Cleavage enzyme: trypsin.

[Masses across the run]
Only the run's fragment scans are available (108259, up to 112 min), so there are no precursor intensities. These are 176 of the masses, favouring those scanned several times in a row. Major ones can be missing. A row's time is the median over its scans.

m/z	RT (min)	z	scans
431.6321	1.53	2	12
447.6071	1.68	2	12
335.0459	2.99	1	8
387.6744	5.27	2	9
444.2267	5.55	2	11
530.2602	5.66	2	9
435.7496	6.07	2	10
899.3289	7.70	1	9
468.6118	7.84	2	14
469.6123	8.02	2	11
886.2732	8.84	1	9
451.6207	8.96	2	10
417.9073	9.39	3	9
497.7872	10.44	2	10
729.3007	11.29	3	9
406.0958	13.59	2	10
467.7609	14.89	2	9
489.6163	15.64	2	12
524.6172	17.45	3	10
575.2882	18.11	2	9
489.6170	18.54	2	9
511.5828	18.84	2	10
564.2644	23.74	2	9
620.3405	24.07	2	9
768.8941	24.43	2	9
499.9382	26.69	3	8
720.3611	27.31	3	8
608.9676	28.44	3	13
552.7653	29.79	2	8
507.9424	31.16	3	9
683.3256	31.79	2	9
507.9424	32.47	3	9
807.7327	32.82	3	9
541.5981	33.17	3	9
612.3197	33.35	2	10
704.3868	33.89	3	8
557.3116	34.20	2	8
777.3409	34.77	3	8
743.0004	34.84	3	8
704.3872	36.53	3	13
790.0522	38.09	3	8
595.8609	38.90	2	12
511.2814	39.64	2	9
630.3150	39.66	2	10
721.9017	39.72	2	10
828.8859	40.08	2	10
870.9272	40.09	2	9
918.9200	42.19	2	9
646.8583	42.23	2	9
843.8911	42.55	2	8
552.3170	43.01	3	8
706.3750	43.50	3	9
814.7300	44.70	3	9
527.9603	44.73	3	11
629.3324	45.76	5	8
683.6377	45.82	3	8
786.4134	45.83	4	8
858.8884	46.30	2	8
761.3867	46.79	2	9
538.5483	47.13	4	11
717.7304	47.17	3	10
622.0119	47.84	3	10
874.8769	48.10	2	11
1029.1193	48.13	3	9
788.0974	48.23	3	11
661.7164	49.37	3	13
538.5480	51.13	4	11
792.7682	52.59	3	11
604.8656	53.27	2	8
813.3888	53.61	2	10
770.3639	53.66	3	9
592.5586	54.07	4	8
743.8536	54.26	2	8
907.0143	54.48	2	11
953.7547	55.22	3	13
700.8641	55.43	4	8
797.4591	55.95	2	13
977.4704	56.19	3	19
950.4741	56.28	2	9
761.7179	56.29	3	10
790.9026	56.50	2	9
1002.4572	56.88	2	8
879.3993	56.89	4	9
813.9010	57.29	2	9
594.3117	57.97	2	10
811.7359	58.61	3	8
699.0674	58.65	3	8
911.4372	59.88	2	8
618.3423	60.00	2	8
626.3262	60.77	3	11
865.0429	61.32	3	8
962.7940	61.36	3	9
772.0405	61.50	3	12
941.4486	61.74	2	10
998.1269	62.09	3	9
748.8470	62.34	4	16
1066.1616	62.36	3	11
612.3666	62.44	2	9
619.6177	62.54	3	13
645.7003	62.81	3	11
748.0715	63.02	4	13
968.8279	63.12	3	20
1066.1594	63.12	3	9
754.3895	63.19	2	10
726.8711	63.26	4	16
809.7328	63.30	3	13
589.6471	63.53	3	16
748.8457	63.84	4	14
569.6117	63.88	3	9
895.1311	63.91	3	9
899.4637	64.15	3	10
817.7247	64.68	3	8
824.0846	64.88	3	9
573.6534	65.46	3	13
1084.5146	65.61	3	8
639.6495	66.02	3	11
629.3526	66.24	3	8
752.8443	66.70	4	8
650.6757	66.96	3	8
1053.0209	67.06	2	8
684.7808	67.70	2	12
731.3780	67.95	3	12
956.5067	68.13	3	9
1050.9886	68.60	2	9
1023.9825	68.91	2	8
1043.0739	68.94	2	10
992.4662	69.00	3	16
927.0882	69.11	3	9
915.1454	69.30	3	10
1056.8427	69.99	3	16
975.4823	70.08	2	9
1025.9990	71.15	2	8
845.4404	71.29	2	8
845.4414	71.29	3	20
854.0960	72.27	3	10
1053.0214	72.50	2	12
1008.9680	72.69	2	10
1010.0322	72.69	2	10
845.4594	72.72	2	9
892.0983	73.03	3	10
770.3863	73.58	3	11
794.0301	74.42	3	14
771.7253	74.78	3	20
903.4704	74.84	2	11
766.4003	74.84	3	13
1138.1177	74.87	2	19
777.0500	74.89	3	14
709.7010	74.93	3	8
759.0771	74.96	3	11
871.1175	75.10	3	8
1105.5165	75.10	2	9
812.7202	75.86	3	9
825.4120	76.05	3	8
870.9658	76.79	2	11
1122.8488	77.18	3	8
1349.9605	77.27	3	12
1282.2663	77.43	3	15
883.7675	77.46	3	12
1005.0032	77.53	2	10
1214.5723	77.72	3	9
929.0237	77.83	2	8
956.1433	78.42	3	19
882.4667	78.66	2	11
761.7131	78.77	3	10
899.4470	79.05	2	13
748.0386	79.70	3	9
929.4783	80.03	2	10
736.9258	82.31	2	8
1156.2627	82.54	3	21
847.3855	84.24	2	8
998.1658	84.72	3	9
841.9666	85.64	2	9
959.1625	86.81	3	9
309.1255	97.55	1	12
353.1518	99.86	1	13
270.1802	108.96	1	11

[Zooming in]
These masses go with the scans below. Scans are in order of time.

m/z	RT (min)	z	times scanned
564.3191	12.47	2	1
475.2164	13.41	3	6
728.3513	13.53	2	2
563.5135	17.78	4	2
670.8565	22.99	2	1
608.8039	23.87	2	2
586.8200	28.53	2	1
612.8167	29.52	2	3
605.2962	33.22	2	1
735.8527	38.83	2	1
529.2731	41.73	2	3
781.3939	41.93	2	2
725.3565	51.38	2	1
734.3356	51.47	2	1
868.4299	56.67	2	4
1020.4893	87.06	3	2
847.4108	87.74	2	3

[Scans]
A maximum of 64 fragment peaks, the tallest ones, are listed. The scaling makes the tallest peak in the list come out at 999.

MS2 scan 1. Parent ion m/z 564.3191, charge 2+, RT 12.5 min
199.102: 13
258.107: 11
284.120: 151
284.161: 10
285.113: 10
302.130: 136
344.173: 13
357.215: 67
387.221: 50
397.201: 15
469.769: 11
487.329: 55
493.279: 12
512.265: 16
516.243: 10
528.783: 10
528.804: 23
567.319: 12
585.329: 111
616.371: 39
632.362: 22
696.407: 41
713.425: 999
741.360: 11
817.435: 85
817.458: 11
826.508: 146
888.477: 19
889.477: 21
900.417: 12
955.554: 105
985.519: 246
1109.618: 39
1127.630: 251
Sequence: ATEIPEAIRK
How sure: 99%
Fragment annotation: 284.120 is b3-H2O, 302.130 is b3, 357.215 is y6++, 397.201 is b4-H2O, 469.769 is y8-NH3++, 487.329 is y4, 512.265 is b5, 528.804 is y9++, 567.319 is int(PEAIR), 616.371 is y5, 696.407 is y6-NH3, 713.425 is y6, 826.508 is y7, 955.554 is y8, 1127.630 is precursor

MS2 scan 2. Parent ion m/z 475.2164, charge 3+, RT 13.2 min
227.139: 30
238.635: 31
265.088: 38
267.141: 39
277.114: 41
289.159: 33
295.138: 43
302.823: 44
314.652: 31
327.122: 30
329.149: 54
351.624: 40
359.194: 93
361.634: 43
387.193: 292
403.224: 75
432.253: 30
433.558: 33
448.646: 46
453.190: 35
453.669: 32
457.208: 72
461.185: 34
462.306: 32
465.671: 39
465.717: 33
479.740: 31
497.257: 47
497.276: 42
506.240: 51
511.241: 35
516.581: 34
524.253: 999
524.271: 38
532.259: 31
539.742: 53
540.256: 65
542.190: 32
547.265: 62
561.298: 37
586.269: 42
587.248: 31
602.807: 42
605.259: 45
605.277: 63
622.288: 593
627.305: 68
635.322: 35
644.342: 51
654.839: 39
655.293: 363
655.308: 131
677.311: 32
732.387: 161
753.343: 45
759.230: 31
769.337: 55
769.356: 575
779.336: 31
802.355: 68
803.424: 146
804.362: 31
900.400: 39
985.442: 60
Sequence: RTEHMFFEGNR
How sure: 99%
Fragment annotation: 277.114 is int(FE), 289.159 is y2, 329.149 is y3-NH3, 359.194 is a3, 387.193 is b3, 457.208 is y4-H2O, 506.240 is b4-H2O, 524.253 is b4, 539.742 is b8++, 605.259 is y5-NH3, 622.288 is y5, 655.293 is b5, 769.356 is y6, 802.355 is b6, 900.400 is y7

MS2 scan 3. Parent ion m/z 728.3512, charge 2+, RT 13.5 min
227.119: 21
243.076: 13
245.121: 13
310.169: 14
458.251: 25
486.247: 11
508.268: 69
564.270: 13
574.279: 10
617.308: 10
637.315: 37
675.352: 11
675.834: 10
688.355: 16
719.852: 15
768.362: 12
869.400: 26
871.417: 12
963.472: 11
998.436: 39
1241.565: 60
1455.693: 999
Sequence: TIDKETMEPTYK
How sure: 99%
Fragment annotation: 310.169 is y2, 458.251 is b4, 508.268 is y4, 637.315 is y5, 688.355 is b6, 719.852 is precursor-NH3++, 768.362 is y6, 869.400 is y7, 998.436 is y8, 1241.565 is y10, 1455.693 is precursor

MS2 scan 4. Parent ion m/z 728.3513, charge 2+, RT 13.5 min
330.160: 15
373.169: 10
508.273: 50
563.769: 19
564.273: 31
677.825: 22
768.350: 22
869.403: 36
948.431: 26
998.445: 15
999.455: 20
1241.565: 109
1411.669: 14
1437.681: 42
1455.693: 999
The same precursor as scan 3 and at about the same time. The peaks in common include that scan's y4, y6, y7, y8 and y10.
Sequence: TIDKETMEPTYK
How sure: 99%
Fragment annotation: 330.160 is b3, 373.169 is int(DKE), 508.273 is y4, 563.769 is y9++, 677.825 is y11++, 768.350 is y6, 869.403 is y7, 948.431 is b8, 998.445 is y8, 1241.565 is y10, 1455.693 is precursor

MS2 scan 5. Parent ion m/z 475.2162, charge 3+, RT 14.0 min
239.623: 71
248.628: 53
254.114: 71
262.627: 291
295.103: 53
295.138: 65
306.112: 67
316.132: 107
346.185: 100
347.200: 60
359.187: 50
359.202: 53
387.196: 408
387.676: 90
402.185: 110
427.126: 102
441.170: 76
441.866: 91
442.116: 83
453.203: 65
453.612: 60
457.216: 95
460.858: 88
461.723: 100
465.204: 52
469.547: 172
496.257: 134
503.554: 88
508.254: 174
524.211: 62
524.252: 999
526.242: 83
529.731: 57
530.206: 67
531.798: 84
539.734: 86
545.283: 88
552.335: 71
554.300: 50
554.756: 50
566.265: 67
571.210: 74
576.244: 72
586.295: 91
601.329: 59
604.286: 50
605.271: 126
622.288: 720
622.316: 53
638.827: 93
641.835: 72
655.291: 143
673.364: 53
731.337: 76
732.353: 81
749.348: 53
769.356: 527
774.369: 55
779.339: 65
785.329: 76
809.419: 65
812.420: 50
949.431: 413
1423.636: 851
Same precursor as scan 2. Recurring here: scan 2's b3, b4, b5, b8++, y5 and y6.
Sequence: RTEHMFFEGNR
How sure: 99%
Fragment annotation: 254.114 is b4-NH3++, 262.627 is b4++, 346.185 is y3, 359.202 is a3, 387.196 is b3, 457.216 is y4-H2O, 469.547 is precursor-NH3+++, 496.257 is a4, 524.252 is b4, 539.734 is b8++, 622.288 is y5, 655.291 is b5, 769.356 is y6, 785.329 is b6-NH3, 949.431 is b7, 1423.636 is precursor

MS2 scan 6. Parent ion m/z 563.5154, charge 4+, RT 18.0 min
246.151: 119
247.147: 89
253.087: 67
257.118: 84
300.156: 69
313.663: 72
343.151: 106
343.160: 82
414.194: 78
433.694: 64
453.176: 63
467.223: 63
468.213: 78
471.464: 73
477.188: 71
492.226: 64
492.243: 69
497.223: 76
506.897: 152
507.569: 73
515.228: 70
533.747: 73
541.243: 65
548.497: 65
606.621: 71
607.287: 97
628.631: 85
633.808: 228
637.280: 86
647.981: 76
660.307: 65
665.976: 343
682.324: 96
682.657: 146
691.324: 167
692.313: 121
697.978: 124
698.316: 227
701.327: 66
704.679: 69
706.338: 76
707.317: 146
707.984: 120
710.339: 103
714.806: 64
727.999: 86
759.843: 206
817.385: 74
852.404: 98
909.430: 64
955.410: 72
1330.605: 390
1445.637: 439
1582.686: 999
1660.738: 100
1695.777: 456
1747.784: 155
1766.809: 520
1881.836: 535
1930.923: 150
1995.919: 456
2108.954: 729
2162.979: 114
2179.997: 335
Sequence: AANLDAIHDTVHEM(ox)ARDEAR
How sure: 90%
Fragment annotation: 246.151 is y2, 257.118 is b3, 300.156 is int(LDA), 343.160 is int(NLD), 414.194 is int(ANLD), 467.223 is b5-H2O, 497.223 is y8++, 714.806 is y12-NH3++, 1330.605 is y11, 1445.637 is y12, 1582.686 is y13, 1695.777 is y14, 1766.809 is y15, 1881.836 is y16, 1930.923 is y17-CH4SO, 2108.954 is y18, 2162.979 is y19-NH3, 2179.997 is y19

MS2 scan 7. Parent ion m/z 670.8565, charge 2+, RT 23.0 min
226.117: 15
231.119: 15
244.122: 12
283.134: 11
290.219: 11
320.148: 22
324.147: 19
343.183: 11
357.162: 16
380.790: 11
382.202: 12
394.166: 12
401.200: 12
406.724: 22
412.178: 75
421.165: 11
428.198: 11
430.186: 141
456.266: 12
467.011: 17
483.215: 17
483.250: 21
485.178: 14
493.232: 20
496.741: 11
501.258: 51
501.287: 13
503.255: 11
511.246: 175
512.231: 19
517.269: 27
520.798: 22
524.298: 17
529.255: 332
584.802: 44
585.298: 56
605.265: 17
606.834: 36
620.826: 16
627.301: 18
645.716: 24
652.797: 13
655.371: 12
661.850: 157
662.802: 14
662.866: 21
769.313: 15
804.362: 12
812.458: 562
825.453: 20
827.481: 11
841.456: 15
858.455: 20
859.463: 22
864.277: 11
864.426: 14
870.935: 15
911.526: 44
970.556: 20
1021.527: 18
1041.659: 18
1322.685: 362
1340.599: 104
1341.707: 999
Sequence: EGDKVPVVLDGGR
How sure: 90%
Fragment annotation: 412.178 is b4-H2O, 430.186 is b4, 456.266 is y9++, 511.246 is b5-H2O, 512.231 is b5-NH3, 517.269 is y5, 529.255 is b5, 661.850 is precursor-H2O++, 812.458 is y8, 911.526 is y9

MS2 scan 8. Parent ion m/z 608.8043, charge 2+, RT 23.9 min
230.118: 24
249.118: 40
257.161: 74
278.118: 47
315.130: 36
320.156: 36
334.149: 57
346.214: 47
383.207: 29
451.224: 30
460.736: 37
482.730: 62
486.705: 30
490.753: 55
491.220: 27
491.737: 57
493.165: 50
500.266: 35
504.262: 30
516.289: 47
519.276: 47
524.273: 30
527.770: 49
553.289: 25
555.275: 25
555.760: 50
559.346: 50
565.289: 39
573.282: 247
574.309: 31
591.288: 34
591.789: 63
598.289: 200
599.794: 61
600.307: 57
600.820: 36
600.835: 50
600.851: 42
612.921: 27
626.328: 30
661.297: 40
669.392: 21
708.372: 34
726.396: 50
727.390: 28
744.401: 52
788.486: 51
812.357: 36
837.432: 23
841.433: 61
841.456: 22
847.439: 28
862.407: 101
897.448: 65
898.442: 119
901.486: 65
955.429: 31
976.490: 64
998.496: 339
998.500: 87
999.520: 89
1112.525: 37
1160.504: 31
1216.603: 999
Sequence: AFTGNKFEFR
How sure: 99%
Fragment annotation: 320.156 is b3, 451.224 is y3, 490.753 is y8-H2O++, 491.220 is b5, 573.282 is y9++, 598.289 is y4, 599.794 is precursor-H2O++, 708.372 is y5-H2O, 726.396 is y5, 897.448 is y7, 998.500 is y8, 1216.603 is precursor

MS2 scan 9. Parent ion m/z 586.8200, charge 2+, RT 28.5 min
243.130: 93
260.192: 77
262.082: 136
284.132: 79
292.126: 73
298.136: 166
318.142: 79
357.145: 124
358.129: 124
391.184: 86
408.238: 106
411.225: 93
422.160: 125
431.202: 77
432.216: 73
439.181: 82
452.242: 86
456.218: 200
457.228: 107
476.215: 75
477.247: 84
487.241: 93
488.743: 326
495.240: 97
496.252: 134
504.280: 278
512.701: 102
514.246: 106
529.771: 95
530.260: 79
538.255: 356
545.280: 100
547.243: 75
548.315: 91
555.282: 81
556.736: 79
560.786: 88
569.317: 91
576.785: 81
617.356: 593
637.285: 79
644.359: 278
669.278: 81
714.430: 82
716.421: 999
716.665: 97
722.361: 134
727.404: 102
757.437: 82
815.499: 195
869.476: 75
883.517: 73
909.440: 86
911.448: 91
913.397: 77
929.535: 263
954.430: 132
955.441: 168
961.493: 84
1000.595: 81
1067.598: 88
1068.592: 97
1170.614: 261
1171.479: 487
Sequence: no reliable match

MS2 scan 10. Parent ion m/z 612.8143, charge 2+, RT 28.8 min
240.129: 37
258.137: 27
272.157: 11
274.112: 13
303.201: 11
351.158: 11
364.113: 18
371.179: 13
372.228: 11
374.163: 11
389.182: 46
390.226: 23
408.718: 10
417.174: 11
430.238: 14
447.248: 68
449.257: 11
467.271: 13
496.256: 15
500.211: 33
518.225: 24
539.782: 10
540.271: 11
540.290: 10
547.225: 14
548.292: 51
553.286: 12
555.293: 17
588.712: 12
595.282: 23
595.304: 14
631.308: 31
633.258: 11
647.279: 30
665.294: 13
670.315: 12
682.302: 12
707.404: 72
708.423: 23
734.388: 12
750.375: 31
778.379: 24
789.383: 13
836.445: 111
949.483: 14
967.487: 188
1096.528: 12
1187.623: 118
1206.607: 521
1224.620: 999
Sequence: EKMELFGSVGK
How sure: 99%
Fragment annotation: 240.129 is b2-H2O, 303.201 is y3, 389.182 is b3, 447.248 is y5, 500.211 is b4-H2O, 518.225 is b4, 539.782 is y10-NH3++, 548.292 is y10++, 631.308 is b5, 707.404 is y7, 778.379 is b6, 836.445 is y8, 949.483 is y9-H2O, 967.487 is y9, 1224.620 is precursor

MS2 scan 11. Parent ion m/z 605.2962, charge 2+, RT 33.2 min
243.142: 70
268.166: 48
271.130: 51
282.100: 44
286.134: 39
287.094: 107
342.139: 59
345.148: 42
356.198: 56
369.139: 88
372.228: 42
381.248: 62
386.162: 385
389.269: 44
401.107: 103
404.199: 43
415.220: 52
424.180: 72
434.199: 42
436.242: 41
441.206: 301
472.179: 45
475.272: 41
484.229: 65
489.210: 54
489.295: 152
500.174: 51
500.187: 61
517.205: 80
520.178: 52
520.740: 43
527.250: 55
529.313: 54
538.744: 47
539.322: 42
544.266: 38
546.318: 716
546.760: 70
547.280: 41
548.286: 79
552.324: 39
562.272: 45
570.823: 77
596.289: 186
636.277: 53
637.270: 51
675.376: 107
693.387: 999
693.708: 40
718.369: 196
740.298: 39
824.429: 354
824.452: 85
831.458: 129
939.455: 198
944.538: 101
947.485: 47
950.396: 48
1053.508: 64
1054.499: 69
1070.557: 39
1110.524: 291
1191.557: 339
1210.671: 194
Sequence: VGNDMFGTQLK
How sure: 99%
Fragment annotation: 243.142 is a3, 287.094 is int(GND), 369.139 is b4-NH3, 386.162 is b4, 404.199 is y7-NH3++, 434.199 is int(FGTQ), 489.210 is a5, 489.295 is y4, 500.187 is b5-NH3, 517.205 is b5, 527.250 is y9++, 546.318 is y5, 546.760 is y10-H2O++, 596.289 is precursor-H2O++, 675.376 is y6-H2O, 693.387 is y6, 824.429 is y7, 939.455 is y8, 950.396 is b9, 1053.508 is y9, 1110.524 is y10

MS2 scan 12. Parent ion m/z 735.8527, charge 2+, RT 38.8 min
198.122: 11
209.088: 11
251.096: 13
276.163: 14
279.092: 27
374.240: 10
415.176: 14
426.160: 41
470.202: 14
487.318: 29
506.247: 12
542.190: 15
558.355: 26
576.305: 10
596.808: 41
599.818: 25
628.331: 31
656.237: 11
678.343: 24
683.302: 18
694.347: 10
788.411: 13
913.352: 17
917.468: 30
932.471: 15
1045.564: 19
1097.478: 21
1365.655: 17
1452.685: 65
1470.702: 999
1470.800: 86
Sequence: DYFKEDDALLNK
How sure: 99%
Fragment annotation: 374.240 is y3, 426.160 is b3, 487.318 is y4, 558.355 is y5, 596.808 is y10++, 678.343 is y11++, 683.302 is b5, 788.411 is y7, 913.352 is b7, 917.468 is y8, 1045.564 is y9, 1097.478 is b9, 1470.702 is precursor

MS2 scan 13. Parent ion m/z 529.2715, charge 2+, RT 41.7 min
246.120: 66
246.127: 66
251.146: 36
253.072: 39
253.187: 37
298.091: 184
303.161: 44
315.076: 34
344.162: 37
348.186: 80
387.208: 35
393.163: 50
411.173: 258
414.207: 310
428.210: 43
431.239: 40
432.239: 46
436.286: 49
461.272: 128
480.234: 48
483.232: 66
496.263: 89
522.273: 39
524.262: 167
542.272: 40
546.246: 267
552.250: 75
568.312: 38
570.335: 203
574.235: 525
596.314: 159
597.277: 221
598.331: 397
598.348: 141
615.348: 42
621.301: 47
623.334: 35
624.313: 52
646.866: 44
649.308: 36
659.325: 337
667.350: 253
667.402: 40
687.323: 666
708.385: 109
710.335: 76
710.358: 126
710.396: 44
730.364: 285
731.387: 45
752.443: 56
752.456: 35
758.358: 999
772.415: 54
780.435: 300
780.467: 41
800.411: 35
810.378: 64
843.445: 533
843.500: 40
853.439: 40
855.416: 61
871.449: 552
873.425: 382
Sequence: ALYLHC(cam)LPA
How sure: 99%
Fragment annotation: 348.186 is b3, 414.207 is int(YLH), 461.272 is b4, 524.262 is int(LHC(cam)L), 570.335 is a5, 574.235 is int(YLHC(cam)), 597.277 is y5, 598.331 is b5, 710.358 is y6, 730.364 is a6, 758.358 is b6, 843.445 is a7, 853.439 is b7-H2O, 871.449 is b7, 873.425 is y7

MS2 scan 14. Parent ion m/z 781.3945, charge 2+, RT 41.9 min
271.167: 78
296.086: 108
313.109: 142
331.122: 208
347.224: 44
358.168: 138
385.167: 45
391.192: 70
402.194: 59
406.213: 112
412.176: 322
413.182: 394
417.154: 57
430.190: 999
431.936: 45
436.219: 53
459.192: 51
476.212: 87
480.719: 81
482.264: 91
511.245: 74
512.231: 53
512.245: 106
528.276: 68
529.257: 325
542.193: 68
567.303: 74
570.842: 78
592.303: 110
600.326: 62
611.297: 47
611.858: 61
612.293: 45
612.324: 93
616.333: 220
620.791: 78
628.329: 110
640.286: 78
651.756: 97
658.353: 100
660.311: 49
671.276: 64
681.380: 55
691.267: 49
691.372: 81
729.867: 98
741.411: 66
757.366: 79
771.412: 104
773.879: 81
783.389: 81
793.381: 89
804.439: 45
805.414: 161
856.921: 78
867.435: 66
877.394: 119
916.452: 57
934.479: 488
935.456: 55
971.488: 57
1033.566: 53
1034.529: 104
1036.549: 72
Sequence: DNTVVVENVNMVTK
How sure: 99%
Fragment annotation: 313.109 is b3-H2O, 331.122 is b3, 347.224 is y3, 402.194 is a4, 412.176 is b4-H2O, 430.190 is b4, 511.245 is b5-H2O, 512.231 is b5-NH3, 529.257 is b5, 592.303 is y5, 600.326 is a6, 611.297 is b6-NH3, 616.333 is y11++, 628.329 is b6, 658.353 is y12-NH3++, 691.372 is y6, 757.366 is b7, 805.414 is y7, 916.452 is y8-H2O

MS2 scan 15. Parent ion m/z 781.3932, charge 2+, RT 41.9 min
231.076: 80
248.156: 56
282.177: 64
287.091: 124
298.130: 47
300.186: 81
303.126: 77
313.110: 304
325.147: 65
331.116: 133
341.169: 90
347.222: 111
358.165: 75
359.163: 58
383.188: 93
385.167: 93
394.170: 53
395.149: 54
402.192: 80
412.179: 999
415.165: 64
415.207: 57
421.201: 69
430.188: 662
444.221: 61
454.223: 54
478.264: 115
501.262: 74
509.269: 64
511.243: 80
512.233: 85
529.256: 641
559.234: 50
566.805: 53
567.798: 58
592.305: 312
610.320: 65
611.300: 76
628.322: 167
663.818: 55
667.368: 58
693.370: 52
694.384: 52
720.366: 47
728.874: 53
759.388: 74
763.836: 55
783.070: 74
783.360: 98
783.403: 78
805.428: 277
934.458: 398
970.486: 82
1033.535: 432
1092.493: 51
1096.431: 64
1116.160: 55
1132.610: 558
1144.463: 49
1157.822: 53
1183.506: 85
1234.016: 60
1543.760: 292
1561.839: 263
The same precursor as scan 14 and at about the same time. Shared peaks include that scan's b3, b4, b5, b6, y3, y5 and y7.
Sequence: DNTVVVENVNMVTK
How sure: 99%
Fragment annotation: 248.156 is y2, 282.177 is int(TVV-H2O), 300.186 is int(TVV), 303.126 is a3, 313.110 is b3-H2O, 331.116 is b3, 347.222 is y3, 402.192 is a4, 412.179 is b4-H2O, 430.188 is b4, 444.221 is int(VNMV), 478.264 is y4, 501.262 is a5, 511.243 is b5-H2O, 512.233 is b5-NH3, 529.256 is b5, 566.805 is y10++, 592.305 is y5, 610.320 is b6-H2O, 611.300 is b6-NH3, 628.322 is b6, 805.428 is y7, 934.458 is y8, 970.486 is b9, 1033.535 is y9, 1132.610 is y10

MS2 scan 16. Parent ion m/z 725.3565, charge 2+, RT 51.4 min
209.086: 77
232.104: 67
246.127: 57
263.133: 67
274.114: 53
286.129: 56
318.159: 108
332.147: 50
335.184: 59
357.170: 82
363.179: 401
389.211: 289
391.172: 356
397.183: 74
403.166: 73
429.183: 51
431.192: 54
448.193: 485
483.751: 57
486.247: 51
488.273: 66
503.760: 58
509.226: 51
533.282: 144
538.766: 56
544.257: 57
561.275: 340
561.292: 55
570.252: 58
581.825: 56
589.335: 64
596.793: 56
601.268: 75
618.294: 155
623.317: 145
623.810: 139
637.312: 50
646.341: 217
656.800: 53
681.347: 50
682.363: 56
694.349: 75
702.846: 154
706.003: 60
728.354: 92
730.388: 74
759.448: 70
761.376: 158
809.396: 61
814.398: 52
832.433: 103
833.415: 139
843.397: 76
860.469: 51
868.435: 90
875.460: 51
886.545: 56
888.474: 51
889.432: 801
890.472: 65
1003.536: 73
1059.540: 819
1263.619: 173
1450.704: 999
Sequence: (cam)-FWGLGADGTVGANK
How sure: 90%
Fragment annotation: 357.170 is int(LGAD), 363.179 is a2, 389.211 is y4, 391.172 is b2, 448.193 is b3, 488.273 is y5, 533.282 is a4, 561.275 is b4, 589.335 is y6, 618.294 is b5, 623.317 is y13++, 646.341 is y7, 761.376 is y8, 814.398 is y9-H2O, 889.432 is y10, 1059.540 is y12

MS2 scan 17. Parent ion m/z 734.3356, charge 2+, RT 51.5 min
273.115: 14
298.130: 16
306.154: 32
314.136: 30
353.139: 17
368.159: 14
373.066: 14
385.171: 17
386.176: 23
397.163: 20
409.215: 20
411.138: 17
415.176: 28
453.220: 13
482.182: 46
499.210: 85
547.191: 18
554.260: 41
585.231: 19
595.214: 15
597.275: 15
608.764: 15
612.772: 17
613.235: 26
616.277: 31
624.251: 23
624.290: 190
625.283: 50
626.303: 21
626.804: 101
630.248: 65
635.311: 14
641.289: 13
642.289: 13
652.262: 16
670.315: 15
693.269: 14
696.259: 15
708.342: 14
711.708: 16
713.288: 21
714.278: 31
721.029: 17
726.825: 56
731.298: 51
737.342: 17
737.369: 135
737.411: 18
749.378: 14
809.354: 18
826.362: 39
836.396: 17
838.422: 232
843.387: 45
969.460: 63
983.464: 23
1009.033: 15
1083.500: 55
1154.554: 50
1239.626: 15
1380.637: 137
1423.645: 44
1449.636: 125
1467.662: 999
Sequence: SPEANMTLGNFMR
How sure: 99%
Fragment annotation: 306.154 is y2, 314.136 is b3, 385.171 is b4, 453.220 is y3, 482.182 is b5-NH3, 499.210 is b5, 613.235 is b6-NH3, 624.290 is y5, 630.248 is b6, 642.289 is y11++, 713.288 is b7-H2O, 714.278 is b7-NH3, 731.298 is b7, 737.369 is y6, 826.362 is b8-H2O, 838.422 is y7, 969.460 is y8, 1083.500 is y9, 1154.554 is y10, 1380.637 is y12, 1467.662 is precursor

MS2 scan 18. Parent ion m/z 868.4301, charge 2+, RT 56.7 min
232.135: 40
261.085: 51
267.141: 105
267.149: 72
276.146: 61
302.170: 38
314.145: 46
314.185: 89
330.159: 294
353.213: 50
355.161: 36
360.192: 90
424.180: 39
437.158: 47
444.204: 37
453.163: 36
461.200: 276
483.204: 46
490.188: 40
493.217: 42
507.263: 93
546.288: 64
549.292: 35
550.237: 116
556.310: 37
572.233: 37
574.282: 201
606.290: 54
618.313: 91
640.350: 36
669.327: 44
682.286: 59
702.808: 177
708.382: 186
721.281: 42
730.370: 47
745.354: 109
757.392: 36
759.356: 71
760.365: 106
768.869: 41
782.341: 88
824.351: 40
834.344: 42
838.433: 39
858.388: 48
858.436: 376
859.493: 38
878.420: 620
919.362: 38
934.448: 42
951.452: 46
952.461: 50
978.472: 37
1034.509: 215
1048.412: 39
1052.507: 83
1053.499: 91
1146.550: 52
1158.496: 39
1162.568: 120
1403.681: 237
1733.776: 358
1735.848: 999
Sequence: LSMEIQGVPYDNIEK
How sure: 90%
Fragment annotation: 360.192 is int(VPY), 461.200 is b4, 490.188 is int(PYDN), 574.282 is b5, 618.313 is y5, 759.356 is b7, 858.436 is b8, 878.420 is y7, 1034.509 is y9, 1162.568 is y10, 1735.848 is precursor

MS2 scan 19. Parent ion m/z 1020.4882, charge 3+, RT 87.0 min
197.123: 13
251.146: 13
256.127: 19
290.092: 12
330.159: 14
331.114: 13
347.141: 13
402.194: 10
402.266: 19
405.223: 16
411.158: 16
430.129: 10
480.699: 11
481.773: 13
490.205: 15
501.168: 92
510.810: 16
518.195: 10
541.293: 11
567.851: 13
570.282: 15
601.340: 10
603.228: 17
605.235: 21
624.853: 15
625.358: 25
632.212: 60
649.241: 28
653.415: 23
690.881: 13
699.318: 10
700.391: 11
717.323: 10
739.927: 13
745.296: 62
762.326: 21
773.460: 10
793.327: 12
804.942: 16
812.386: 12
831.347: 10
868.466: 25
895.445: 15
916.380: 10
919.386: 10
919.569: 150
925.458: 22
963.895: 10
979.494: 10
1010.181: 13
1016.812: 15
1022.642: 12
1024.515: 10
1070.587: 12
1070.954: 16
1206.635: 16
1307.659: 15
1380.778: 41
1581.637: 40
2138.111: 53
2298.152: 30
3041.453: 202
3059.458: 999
Sequence: QTGC(cam)AMLC(cam)ESSVQEVMDLTPVAHLAAIK
How sure: 90%
Fragment annotation: 402.194 is int(SSVQ), 402.266 is y4, 405.223 is int(PVAH), 490.205 is a5, 501.168 is b5-NH3, 510.810 is y10++, 518.195 is b5, 632.212 is b6-NH3, 649.241 is b6, 739.927 is y14++, 745.296 is b7-NH3, 762.326 is b7, 868.466 is y16++, 919.569 is y9, 1581.637 is b14, 2138.111 is y20, 2298.152 is y21, 3059.458 is precursor

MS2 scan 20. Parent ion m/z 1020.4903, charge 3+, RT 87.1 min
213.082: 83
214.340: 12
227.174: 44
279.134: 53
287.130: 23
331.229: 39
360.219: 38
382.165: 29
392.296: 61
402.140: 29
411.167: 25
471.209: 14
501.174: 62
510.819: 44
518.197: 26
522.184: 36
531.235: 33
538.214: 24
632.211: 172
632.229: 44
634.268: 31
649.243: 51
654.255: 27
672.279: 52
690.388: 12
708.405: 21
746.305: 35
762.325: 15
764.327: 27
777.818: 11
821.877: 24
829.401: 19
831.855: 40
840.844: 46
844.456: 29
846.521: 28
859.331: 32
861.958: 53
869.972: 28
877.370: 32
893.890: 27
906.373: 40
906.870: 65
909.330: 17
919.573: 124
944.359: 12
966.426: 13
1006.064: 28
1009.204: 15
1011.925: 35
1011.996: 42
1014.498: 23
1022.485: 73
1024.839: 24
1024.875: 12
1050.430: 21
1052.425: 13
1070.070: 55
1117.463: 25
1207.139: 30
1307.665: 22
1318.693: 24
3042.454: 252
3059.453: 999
The same precursor as scan 19 and at about the same time. The peaks in common include that scan's b5, b6, b7, y9 and y10++.
Sequence: QTGC(cam)AMLC(cam)ESSVQEVMDLTPVAHLAAIK
How sure: 90%
Fragment annotation: 287.130 is b3, 331.229 is y3, 501.174 is b5-NH3, 510.819 is y10++, 518.197 is b5, 632.211 is b6-NH3, 649.243 is b6, 690.388 is y13++, 762.325 is b7, 919.573 is y9, 1014.498 is precursor-H2O+++, 3059.453 is precursor

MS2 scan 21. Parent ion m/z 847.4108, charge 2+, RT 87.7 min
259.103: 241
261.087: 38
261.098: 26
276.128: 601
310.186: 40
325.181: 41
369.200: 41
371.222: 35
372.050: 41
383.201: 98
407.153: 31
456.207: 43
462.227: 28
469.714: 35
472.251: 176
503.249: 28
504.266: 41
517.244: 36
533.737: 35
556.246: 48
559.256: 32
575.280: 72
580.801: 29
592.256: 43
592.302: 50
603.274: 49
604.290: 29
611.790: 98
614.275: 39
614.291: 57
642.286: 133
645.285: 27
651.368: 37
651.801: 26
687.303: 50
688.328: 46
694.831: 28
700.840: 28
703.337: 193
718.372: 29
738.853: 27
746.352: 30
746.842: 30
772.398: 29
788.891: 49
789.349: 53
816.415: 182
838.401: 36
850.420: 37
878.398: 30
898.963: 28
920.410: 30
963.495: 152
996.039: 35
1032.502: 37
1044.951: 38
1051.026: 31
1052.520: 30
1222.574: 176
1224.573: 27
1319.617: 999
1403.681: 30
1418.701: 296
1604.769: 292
Sequence: IPSYNQLFSGDPVWA
How sure: 99%
Fragment annotation: 407.153 is int(FSGD), 472.251 is y4, 575.280 is b5, 703.337 is b6, 816.415 is b7, 838.401 is precursor-H2O++, 878.398 is y8, 963.495 is b8, 1032.502 is b9-H2O, 1222.574 is b11, 1319.617 is b12, 1418.701 is b13, 1604.769 is b14

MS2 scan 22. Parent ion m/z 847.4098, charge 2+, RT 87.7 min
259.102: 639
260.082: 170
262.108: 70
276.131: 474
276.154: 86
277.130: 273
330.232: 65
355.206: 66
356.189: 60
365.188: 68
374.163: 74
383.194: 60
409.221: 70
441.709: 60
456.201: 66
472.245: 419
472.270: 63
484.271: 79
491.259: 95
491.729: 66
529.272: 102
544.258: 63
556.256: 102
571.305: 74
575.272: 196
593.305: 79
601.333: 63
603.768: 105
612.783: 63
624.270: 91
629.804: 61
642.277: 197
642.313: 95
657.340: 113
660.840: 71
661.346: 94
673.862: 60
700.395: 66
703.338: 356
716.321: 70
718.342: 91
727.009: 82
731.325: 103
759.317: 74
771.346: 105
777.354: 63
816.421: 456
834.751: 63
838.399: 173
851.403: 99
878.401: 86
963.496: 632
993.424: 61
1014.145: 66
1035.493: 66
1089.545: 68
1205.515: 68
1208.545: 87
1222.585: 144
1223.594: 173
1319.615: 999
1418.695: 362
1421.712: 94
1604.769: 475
Same precursor as scan 21 and at about the same time. Shared peaks include that scan's b6, b7, b8, b11, b12, b13, b14 and y8.
Sequence: IPSYNQLFSGDPVWA
How sure: 99%
Fragment annotation: 276.131 is y2, 356.189 is int(NQL), 575.272 is b5, 703.338 is b6, 731.325 is y7, 816.421 is b7, 838.399 is precursor-H2O++, 878.401 is y8, 963.496 is b8, 1089.545 is b10-H2O, 1222.585 is b11, 1223.594 is b11 isotope, 1319.615 is b12, 1418.695 is b13, 1604.769 is b14

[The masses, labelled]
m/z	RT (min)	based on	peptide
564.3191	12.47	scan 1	ATEIPEAIRK
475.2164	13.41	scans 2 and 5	RTEHMFFEGNR
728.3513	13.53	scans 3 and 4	TIDKETMEPTYK
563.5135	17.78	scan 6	AANLDAIHDTVHEM(ox)ARDEAR
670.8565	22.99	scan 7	EGDKVPVVLDGGR
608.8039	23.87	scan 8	AFTGNKFEFR
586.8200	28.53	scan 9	unlabelled
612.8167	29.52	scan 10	EKMELFGSVGK
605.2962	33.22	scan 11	VGNDMFGTQLK
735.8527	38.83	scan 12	DYFKEDDALLNK
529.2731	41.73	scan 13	ALYLHC(cam)LPA
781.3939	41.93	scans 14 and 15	DNTVVVENVNMVTK
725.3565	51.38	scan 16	(cam)-FWGLGADGTVGANK
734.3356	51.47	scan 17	SPEANMTLGNFMR
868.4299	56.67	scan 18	LSMEIQGVPYDNIEK
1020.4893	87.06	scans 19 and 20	QTGC(cam)AMLC(cam)ESSVQEVMDLTPVAHLAAIK
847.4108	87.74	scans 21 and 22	IPSYNQLFSGDPVWA